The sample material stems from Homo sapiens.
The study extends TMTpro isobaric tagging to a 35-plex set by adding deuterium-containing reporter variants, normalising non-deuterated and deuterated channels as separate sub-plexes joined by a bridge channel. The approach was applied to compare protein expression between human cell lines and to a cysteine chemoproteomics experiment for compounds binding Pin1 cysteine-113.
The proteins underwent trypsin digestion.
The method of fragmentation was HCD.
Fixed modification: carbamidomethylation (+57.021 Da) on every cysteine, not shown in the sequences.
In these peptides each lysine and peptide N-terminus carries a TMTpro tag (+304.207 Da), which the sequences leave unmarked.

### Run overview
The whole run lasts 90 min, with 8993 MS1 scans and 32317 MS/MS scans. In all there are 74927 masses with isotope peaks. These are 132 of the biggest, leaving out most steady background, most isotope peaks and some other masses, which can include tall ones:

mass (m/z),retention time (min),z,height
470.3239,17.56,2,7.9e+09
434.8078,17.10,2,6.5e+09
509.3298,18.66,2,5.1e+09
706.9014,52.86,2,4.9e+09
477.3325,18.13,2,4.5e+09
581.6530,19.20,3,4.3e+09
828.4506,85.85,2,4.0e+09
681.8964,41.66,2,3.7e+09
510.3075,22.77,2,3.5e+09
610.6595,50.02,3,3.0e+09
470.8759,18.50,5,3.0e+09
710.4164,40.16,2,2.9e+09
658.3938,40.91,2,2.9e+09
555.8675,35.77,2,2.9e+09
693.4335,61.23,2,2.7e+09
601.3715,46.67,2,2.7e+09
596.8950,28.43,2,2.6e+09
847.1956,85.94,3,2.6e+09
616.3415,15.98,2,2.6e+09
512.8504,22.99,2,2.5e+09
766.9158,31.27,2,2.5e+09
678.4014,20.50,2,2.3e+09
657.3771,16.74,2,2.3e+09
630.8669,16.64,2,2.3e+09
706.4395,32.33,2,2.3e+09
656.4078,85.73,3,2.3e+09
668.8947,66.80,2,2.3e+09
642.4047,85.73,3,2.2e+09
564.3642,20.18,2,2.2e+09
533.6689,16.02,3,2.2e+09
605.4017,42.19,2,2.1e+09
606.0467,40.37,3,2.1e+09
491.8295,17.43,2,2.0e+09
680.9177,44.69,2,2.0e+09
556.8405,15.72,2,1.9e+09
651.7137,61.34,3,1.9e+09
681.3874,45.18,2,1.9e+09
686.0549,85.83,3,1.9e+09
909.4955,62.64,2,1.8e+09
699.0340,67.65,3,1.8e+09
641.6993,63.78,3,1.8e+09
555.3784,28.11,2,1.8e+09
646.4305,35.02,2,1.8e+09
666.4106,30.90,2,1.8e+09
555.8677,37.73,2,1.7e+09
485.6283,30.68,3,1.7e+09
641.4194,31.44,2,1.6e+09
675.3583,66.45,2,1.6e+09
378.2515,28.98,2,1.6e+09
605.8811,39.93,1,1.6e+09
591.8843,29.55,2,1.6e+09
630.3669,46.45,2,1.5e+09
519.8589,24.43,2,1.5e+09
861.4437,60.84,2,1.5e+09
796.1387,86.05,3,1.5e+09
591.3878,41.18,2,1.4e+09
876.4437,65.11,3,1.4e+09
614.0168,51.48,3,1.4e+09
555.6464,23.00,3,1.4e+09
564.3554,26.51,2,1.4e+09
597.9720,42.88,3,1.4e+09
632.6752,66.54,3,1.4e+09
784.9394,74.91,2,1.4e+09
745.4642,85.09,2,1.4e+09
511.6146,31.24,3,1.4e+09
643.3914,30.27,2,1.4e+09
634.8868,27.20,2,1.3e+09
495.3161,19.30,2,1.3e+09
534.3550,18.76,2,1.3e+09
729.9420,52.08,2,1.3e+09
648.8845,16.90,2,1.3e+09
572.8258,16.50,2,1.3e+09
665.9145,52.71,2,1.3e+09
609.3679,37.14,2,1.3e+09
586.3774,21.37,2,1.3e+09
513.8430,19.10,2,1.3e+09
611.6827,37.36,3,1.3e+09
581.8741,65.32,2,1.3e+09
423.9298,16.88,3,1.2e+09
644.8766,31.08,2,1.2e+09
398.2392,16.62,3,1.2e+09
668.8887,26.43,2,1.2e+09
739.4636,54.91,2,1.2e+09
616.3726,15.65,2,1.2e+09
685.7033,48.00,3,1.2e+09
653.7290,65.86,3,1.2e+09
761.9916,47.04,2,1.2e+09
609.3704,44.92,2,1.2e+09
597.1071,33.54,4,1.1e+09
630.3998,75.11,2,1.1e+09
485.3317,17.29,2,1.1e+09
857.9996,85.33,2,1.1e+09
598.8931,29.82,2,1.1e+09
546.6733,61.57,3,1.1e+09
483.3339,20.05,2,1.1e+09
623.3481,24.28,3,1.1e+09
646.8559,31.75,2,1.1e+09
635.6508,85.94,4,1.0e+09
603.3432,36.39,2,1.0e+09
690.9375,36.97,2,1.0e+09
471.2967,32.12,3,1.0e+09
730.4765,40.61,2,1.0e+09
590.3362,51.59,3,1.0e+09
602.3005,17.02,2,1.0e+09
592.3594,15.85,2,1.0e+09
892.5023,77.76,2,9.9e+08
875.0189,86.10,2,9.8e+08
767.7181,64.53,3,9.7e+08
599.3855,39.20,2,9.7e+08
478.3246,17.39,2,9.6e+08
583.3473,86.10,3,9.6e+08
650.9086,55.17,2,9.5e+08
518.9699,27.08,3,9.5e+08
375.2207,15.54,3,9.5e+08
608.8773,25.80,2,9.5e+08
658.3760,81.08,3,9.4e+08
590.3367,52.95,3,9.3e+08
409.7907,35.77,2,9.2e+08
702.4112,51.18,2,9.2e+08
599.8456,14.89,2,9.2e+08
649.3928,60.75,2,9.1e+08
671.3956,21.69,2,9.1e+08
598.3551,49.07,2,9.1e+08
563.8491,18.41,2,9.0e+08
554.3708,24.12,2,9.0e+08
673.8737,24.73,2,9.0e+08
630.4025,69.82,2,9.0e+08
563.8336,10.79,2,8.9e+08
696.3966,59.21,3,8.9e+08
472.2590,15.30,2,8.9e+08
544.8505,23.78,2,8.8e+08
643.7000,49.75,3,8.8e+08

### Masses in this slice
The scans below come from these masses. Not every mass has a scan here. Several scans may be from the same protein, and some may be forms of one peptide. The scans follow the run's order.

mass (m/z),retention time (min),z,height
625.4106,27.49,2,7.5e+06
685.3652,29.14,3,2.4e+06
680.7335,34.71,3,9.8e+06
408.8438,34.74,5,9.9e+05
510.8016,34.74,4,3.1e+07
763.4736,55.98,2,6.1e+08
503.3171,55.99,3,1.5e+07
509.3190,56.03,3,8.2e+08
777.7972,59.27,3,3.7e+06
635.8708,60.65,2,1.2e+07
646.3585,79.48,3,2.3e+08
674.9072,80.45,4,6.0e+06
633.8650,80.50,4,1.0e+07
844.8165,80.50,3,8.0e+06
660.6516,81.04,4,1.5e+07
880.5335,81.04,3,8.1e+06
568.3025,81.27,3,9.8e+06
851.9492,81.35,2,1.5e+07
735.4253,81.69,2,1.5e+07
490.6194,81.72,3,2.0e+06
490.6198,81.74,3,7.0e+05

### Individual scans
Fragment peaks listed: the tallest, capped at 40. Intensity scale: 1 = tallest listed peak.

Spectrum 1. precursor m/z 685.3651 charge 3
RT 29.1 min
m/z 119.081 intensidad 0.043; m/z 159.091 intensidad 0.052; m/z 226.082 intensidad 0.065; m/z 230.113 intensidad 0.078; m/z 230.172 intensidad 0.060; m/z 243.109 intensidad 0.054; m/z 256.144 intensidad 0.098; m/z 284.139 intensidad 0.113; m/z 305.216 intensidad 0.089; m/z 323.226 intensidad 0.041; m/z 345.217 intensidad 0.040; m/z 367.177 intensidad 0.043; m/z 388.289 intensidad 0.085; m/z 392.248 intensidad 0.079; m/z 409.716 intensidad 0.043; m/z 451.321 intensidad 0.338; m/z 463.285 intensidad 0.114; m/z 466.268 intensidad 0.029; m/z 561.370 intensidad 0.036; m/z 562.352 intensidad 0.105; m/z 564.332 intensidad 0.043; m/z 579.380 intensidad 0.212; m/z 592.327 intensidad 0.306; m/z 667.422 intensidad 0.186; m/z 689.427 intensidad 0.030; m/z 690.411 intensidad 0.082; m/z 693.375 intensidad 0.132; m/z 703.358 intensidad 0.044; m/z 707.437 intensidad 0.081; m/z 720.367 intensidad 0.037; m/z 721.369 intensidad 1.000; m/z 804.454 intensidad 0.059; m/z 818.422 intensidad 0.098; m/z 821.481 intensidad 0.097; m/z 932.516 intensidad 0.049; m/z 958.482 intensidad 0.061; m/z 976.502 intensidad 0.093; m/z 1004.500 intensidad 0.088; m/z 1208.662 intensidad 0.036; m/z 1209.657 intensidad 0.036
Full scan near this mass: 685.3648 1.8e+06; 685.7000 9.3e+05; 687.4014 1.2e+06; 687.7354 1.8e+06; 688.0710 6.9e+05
Annotation: 451.321 y1 | 579.380 y2 | 707.437 y3 | 821.481 y4 | 392.248 b1 | 463.285 b2 | 592.327 b3 | 721.369 b4 | 818.422 b5 | 1004.500 b6 | 561.370 y2-H2O | 562.352 y2-NH3 | 689.427 y3-H2O | 690.411 y3-NH3 | 804.454 y4-NH3 | 932.516 y5-NH3 | 703.358 b4-H2O | 564.332 a3 | 693.375 a4 | 976.502 a6 | 230.113 internal TQ | 243.109 internal QN | 256.144 internal PW-CO | 284.139 internal PW | 159.091 immonium W | 305.216 intact tag
Ranked matches:
1) SAEEPWTQNQQK (confidence 0.99)

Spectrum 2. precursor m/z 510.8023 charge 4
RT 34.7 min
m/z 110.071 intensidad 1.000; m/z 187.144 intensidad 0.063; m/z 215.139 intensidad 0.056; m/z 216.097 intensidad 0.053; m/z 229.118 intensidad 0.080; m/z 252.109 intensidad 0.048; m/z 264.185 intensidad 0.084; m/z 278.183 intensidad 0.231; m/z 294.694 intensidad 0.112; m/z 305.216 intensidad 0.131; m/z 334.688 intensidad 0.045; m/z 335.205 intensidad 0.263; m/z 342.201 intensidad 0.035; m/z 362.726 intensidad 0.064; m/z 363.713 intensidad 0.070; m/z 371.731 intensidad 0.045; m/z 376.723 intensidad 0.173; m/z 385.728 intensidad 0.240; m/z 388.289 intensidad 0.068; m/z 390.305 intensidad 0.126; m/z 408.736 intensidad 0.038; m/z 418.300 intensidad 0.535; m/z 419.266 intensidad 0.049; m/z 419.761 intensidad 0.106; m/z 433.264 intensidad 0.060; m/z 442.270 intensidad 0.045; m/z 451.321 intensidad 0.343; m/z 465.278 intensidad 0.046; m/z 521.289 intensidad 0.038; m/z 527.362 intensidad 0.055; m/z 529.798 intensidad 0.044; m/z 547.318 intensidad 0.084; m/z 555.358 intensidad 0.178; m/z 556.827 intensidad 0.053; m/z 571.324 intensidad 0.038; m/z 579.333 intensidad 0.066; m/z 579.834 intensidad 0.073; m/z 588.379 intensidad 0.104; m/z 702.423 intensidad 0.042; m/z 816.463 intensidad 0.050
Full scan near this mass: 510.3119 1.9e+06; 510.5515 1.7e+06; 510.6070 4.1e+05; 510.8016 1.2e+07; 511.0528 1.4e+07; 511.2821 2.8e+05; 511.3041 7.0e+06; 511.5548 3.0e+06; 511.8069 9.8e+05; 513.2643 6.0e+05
Annotation: 451.321 y1 | 588.379 y2 | 294.694 y2^2+ | 702.423 y3 | 816.463 y4 | 408.736 y4^2+ | 465.278 y5^2+ | 529.798 y6^2+ | 579.333 y7^2+ | 418.300 b1 | 555.358 b2 | 278.183 b2^2+ | 335.205 b3^2+ | 385.728 b4^2+ | 442.270 b5^2+ | 521.289 y6-NH3^2+ | 376.723 b4-H2O^2+ | 433.264 b5-H2O^2+ | 547.318 b7-H2O^2+ | 390.305 a1 | 527.362 a2 | 187.144 internal TI-CO | 215.139 internal TI | 216.097 internal NT | 229.118 internal VE | 252.109 internal HN | 342.201 internal IVE | 110.071 immonium H | 305.216 intact tag | 579.834 y7^2+ iso1
Ranked matches:
1) LHNTIVEINNHK (confidence 0.99)

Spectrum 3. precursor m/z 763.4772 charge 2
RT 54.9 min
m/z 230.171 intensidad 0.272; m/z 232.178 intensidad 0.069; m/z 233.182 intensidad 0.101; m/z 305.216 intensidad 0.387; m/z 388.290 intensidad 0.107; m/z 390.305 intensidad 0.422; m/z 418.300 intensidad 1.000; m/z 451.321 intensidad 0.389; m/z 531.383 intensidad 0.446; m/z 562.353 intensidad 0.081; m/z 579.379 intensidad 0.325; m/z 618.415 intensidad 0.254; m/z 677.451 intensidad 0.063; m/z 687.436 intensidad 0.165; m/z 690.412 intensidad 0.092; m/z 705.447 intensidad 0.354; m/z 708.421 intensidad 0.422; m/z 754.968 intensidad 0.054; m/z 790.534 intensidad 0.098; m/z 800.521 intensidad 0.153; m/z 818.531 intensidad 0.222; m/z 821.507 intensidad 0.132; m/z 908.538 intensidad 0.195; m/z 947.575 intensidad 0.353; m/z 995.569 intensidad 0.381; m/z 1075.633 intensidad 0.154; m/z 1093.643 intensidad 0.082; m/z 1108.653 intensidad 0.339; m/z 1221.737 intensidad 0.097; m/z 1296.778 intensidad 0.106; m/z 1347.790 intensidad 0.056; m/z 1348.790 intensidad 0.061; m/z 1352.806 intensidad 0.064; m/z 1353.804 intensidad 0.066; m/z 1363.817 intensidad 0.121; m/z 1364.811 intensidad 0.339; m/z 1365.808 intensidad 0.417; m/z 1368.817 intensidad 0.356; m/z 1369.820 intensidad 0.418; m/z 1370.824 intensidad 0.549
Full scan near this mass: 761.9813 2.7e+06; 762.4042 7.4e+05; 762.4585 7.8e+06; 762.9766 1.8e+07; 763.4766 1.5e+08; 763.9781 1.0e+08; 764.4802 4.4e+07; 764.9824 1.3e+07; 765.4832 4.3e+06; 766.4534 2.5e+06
Annotation: 451.321 y1 | 579.379 y2 | 708.421 y3 | 821.507 y4 | 908.538 y5 | 995.569 y6 | 1108.653 y7 | 418.300 b1 | 531.383 b2 | 618.415 b3 | 705.447 b4 | 818.531 b5 | 947.575 b6 | 1075.633 b7 | 562.353 y2-NH3 | 690.412 y3-H2O | 687.436 b4-H2O | 800.521 b5-H2O | 390.305 a1 | 677.451 a4 | 790.534 a5 | 754.968 precursor-NH3^2+ | 305.216 intact tag
Ranked matches:
1) IISSIEQK (confidence 0.99)

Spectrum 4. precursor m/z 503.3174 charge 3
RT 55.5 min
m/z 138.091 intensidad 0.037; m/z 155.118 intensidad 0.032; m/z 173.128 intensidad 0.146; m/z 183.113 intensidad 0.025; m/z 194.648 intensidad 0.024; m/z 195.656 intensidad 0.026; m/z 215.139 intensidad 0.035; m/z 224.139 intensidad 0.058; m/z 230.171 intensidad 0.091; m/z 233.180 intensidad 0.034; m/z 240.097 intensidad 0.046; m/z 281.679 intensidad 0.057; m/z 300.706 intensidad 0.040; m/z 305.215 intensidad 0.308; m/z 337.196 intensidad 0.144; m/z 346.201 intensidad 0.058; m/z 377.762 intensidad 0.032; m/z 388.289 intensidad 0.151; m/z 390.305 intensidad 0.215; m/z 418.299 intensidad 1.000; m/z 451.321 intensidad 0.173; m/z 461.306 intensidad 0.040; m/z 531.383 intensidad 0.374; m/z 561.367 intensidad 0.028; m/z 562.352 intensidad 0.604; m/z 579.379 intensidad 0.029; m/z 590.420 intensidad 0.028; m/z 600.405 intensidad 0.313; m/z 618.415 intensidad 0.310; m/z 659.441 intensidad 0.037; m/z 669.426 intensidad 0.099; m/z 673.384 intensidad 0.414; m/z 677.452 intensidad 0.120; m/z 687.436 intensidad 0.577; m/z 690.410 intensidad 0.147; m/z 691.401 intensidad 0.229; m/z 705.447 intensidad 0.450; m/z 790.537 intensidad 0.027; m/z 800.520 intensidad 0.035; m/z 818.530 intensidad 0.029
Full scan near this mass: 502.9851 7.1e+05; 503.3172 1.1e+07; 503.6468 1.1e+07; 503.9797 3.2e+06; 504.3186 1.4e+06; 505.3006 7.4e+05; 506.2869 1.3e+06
Annotation: none made
Ranked matches: no peptide assigned

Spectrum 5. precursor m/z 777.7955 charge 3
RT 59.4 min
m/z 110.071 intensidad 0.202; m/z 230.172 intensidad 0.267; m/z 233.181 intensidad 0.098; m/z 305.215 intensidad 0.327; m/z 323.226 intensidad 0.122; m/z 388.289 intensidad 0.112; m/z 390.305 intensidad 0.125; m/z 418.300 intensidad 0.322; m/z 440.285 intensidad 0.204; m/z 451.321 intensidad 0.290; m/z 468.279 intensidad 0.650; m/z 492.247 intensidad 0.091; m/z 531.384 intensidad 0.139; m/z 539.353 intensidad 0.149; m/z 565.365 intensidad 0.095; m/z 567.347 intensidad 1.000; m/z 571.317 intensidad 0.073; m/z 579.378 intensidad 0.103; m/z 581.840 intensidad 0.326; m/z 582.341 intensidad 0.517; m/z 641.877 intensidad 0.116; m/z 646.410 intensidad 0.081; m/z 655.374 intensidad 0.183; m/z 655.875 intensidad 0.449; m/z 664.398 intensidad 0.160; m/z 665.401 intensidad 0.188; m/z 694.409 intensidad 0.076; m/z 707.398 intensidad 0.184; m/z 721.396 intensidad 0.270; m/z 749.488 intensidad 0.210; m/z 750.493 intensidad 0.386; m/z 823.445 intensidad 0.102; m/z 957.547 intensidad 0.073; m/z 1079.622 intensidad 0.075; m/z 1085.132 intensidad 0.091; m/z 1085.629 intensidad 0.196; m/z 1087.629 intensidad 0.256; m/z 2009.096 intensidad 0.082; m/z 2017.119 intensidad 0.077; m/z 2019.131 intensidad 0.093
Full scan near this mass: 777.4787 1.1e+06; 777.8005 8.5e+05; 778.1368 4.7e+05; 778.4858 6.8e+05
Annotation: 451.321 y1 | 565.365 y2 | 694.409 y3 | 823.445 y4 | 418.300 b1 | 531.384 b2 | 390.305 a1 | 305.215 intact tag
Ranked matches:
1) IISSIEQKEENK isolated at M+1 (confidence 0.65)
2) IISSIEQ(deam)KEENK (confidence 0.10)
3) anything else (confidence 0.25)
The 1 Da shift has two readings: isotope or deamidation.

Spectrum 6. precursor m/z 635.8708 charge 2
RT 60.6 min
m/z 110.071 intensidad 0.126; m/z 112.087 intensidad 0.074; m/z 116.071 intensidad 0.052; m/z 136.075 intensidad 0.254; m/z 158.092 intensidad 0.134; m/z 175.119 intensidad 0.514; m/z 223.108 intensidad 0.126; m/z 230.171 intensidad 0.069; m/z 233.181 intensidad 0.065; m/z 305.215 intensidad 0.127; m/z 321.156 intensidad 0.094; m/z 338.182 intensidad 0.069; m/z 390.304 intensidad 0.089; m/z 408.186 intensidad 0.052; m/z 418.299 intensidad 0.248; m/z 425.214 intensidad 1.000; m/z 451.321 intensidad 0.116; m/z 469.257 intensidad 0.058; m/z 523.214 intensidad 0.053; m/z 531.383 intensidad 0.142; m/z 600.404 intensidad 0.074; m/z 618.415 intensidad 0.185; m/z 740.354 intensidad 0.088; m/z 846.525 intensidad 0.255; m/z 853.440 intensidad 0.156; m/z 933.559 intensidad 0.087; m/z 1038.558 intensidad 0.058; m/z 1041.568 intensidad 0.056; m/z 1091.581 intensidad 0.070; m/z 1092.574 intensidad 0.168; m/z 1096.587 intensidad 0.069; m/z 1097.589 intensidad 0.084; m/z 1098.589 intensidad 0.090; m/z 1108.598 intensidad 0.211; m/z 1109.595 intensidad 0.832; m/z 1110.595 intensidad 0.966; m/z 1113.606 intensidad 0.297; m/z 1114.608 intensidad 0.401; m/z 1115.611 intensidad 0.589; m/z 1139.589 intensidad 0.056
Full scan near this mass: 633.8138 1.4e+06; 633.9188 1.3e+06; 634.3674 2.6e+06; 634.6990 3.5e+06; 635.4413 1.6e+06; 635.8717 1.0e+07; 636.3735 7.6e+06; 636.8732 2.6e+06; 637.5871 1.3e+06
Annotation: 175.119 y1 | 338.182 y2 | 425.214 y3 | 740.354 y6 | 853.440 y7 | 418.299 b1 | 531.383 b2 | 618.415 b3 | 846.525 b5 | 933.559 b6 | 158.092 y1-NH3 | 321.156 y2-NH3 | 408.186 y3-NH3 | 523.214 y4-NH3 | 600.404 b3-H2O | 390.304 a1 | 112.087 immonium R-NH3 | 136.075 immonium Y | 305.215 intact tag
Ranked matches:
1) LLSLDSYR (confidence 0.99)

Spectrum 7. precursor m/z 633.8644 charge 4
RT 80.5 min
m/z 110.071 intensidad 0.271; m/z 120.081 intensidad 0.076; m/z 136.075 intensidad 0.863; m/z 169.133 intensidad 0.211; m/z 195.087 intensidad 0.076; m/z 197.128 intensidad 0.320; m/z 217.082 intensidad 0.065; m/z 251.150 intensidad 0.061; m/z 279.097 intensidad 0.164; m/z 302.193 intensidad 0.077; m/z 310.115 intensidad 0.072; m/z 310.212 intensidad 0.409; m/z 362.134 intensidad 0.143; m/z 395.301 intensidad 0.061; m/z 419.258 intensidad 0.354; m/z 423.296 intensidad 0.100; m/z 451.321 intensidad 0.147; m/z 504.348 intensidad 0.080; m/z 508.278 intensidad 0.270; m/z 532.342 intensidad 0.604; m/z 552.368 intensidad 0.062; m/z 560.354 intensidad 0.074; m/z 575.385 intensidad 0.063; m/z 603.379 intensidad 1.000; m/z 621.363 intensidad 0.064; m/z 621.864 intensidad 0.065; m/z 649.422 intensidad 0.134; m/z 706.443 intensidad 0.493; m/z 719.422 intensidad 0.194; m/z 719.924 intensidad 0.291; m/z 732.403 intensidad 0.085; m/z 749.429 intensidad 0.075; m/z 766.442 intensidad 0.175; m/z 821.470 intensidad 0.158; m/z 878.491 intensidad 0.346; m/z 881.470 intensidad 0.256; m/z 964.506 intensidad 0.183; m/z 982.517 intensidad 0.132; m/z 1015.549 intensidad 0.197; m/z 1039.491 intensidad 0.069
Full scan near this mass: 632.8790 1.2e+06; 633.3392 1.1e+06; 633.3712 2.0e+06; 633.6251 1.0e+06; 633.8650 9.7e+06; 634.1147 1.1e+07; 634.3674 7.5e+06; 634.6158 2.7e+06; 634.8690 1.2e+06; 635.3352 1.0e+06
Annotation: 451.321 y1 | 552.368 y2 | 649.422 y3 | 706.443 y4 | 821.470 y5 | 878.491 y6 | 1015.549 y7 | 508.278 y7^2+ | 621.363 y9^2+ | 719.422 y11^2+ | 419.258 b1 | 532.342 b2 | 603.379 b3 | 766.442 b4 | 881.470 b5 | 982.517 b6 | 964.506 b6-H2O | 504.348 a2 | 575.385 a3 | 169.133 internal PV-CO | 195.087 internal HG | 197.128 internal PV | 217.082 internal DT | 251.150 internal IH | 279.097 internal YD | 310.115 internal HGN(deam) | 310.212 internal LPV | 423.296 internal LPVL | 560.354 internal PVLIH | 110.071 immonium H | 136.075 immonium Y | 621.864 y9^2+ iso1 | 719.924 y11^2+ iso1
Ranked matches:
1) NLAYDTLPVLIHGN(deam)GPTK (confidence 0.99)

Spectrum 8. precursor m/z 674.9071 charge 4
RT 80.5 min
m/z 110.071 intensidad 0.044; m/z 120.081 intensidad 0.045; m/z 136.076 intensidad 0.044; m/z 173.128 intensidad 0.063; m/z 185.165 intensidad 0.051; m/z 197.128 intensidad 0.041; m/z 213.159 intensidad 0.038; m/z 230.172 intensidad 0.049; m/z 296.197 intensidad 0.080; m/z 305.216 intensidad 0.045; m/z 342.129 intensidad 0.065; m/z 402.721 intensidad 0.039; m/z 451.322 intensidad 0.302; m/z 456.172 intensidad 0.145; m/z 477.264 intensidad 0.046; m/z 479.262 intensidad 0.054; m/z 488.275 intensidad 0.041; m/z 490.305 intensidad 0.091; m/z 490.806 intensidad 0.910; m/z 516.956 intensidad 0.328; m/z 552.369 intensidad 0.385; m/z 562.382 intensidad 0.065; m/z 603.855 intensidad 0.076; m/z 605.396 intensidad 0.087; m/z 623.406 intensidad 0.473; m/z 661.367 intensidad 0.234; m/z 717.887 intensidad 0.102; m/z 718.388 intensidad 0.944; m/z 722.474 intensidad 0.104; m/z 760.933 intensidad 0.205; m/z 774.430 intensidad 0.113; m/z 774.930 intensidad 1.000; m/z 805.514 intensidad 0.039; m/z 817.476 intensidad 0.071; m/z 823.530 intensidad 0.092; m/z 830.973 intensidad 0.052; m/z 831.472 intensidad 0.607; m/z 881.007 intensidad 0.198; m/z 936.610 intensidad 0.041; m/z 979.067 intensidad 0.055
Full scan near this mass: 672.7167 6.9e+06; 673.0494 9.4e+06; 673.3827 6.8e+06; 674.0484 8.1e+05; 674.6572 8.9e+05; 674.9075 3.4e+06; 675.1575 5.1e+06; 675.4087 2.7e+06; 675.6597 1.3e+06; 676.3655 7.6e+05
Annotation: 451.322 y1 | 552.369 y2 | 623.406 y3 | 722.474 y4 | 823.530 y5 | 936.610 y6 | 477.264 b2 | 490.806 b4^2+ | 603.855 b6^2+ | 661.367 b7^2+ | 718.388 b8^2+ | 774.930 b9^2+ | 831.472 b10^2+ | 881.007 b11^2+ | 605.396 y3-H2O | 805.514 y5-H2O | 979.067 b13-H2O^2+ | 185.165 internal LV-CO | 213.159 internal LV | 342.129 internal PED | 456.172 internal PEDN | 774.430 internal KPED | 305.216 intact tag
Ranked matches:
1) GDAKPEDNLLVLTVATK (confidence 0.99)

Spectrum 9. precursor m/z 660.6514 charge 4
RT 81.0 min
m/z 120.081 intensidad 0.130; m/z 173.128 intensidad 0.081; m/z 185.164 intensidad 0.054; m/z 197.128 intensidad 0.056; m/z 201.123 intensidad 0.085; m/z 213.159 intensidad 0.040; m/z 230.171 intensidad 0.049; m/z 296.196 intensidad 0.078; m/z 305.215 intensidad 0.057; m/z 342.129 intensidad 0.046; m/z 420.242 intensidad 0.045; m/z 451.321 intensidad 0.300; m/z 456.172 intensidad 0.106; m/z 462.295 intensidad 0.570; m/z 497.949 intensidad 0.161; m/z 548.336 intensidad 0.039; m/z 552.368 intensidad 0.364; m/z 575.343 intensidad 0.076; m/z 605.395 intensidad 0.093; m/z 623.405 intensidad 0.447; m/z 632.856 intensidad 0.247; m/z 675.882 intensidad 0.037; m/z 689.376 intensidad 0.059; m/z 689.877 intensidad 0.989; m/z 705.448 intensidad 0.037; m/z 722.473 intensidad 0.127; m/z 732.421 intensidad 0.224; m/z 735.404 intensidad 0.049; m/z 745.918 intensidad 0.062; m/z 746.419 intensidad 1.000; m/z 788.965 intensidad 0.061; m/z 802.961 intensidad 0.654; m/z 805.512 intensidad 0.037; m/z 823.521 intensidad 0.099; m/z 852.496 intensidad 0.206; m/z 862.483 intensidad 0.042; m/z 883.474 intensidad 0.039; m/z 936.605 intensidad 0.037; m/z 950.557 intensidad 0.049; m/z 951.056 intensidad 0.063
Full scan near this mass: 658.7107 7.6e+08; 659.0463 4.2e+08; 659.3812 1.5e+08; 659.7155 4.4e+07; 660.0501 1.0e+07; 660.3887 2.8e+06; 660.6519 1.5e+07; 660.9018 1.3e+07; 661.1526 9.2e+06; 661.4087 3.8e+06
Relative to scan 8, the neutral mass is about 57.02 Da lighter. Recurring here: scan 8's y1, y2, y3, y4, y5 and y6. Shifted by that mass, divided by the ion's charge: that scan's b2 to 420.242 (b1 here), b4^2+ to 462.295 (b3^2+ here), b6^2+ to 575.343 (b5^2+ here), b7^2+ to 632.856 (b6^2+ here), b8^2+ to 689.877 (b7^2+ here).
Annotation: 451.321 y1 | 552.368 y2 | 623.405 y3 | 722.473 y4 | 823.521 y5 | 936.605 y6 | 420.242 b1 | 462.295 b3^2+ | 575.343 b5^2+ | 632.856 b6^2+ | 689.877 b7^2+ | 746.419 b8^2+ | 802.961 b9^2+ | 852.496 b10^2+ | 605.395 y3-H2O | 705.448 y4-NH3 | 805.512 y5-H2O | 950.557 b12-H2O^2+ | 951.056 b12-NH3^2+ | 173.128 internal TV-CO | 185.164 internal LV-CO | 201.123 internal TV | 213.159 internal LV | 342.129 internal PED | 456.172 internal PEDN | 305.215 intact tag
Ranked matches:
1) DAKPEDNLLVLTVATK (confidence 0.99)

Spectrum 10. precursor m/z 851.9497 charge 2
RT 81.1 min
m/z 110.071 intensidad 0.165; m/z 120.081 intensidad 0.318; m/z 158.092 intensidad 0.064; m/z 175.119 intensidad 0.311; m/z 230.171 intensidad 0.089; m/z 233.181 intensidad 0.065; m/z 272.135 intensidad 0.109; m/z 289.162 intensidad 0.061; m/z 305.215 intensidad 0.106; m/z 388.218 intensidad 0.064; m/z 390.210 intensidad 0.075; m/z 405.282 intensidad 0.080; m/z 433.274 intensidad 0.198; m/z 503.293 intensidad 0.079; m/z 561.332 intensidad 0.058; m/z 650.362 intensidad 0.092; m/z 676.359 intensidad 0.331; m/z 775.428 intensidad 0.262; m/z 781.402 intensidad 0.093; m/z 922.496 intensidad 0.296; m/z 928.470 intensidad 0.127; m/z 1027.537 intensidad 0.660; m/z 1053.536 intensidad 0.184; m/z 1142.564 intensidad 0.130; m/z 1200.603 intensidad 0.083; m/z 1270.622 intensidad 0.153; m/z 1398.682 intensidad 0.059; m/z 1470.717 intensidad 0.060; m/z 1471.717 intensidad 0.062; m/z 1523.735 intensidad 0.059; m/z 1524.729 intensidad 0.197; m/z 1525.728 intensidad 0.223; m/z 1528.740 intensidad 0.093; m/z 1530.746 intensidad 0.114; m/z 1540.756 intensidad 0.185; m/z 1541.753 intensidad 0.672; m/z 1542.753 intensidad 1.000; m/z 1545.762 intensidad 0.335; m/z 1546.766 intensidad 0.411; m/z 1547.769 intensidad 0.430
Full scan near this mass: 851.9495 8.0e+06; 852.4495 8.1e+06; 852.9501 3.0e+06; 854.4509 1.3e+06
Annotation: 175.119 y1 | 289.162 y2 | 390.210 y3 | 503.293 y4 | 650.362 y5 | 781.402 y6 | 928.470 y7 | 1027.537 y8 | 1142.564 y9 | 1270.622 y10 | 433.274 b1 | 561.332 b2 | 676.359 b3 | 775.428 b4 | 922.496 b5 | 1053.536 b6 | 1200.603 b7 | 158.092 y1-NH3 | 272.135 y2-NH3 | 405.282 a1 | 120.081 immonium F | 305.215 intact tag
Ranked matches:
1) QQDVFMFLTNR (confidence 0.99)

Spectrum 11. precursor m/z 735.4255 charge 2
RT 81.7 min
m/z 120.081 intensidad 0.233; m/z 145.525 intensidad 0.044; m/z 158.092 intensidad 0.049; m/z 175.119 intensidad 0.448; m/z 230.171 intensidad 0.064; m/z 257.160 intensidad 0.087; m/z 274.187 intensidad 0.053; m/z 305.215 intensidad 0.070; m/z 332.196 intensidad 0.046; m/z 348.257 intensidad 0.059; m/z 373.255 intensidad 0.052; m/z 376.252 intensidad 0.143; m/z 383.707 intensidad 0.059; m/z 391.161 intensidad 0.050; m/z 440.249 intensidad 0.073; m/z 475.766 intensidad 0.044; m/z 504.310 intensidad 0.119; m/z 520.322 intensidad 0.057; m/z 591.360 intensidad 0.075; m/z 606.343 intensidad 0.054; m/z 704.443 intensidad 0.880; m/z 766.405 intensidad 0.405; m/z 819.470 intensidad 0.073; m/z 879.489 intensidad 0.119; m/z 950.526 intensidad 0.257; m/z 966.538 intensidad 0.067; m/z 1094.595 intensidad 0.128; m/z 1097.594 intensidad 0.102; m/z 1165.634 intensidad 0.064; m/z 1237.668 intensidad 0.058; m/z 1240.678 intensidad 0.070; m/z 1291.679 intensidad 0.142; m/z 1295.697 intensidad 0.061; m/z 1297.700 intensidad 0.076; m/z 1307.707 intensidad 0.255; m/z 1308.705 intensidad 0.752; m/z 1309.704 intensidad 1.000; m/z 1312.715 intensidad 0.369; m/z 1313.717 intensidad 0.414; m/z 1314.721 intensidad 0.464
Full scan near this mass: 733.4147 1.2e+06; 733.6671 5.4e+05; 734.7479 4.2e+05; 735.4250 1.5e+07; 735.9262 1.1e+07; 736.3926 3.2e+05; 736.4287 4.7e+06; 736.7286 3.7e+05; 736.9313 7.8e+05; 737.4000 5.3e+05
Annotation: 175.119 y1 | 274.187 y2 | 373.255 y3 | 520.322 y4 | 591.360 y5 | 704.443 y6 | 819.470 y7 | 966.538 y8 | 1094.595 y9 | 376.252 b1 | 504.310 b2 | 766.405 b4 | 879.489 b5 | 950.526 b6 | 1097.594 b7 | 158.092 y1-NH3 | 257.160 y2-NH3 | 348.257 a1 | 332.196 internal LAF | 391.161 internal QFD | 120.081 immonium F | 305.215 intact tag
Ranked matches:
1) AQFDLAFVVR (confidence 0.99)

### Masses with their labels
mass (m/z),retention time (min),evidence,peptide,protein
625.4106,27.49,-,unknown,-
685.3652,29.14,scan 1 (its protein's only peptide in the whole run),SAEEPWTQNQQK,DNAJC1 (rests on one peptide)
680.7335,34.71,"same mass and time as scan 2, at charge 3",LHNTIVEINNHK,SMC4
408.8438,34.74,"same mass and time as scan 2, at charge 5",LHNTIVEINNHK,SMC4
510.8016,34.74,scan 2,LHNTIVEINNHK,SMC4
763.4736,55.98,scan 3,IISSIEQK,YWHAE
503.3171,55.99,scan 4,unknown,-
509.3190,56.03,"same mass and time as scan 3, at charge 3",IISSIEQK,YWHAE
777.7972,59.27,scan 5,IISSIEQKEENK isolated at M+1 (uncertain),"YWHAE, if the peptide is right"
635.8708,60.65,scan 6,LLSLDSYR,PLOD1
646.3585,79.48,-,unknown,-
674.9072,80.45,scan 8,GDAKPEDNLLVLTVATK,PLOD1
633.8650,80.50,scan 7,NLAYDTLPVLIHGN(deam)GPTK,PLOD1
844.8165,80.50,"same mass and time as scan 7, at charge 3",NLAYDTLPVLIHGN(deam)GPTK,PLOD1
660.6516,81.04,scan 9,DAKPEDNLLVLTVATK,PLOD1
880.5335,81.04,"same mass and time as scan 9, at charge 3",DAKPEDNLLVLTVATK,PLOD1
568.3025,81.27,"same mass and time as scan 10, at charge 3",QQDVFMFLTNR,PLOD1
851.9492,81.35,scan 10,QQDVFMFLTNR,PLOD1
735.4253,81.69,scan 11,AQFDLAFVVR,PLOD1
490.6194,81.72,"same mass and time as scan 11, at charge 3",AQFDLAFVVR,PLOD1
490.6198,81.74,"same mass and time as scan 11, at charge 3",AQFDLAFVVR,PLOD1

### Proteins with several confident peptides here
- Scans 6, 7, 8, 9, 10 and 11: 6 peptides of Procollagen-lysine,2-oxoglutarate 5-dioxygenase 1 (PLOD1, Q02809). These scans cover residues 20-36, 230-247, 489-499, 505-512 and 635-644 of its 727 residues.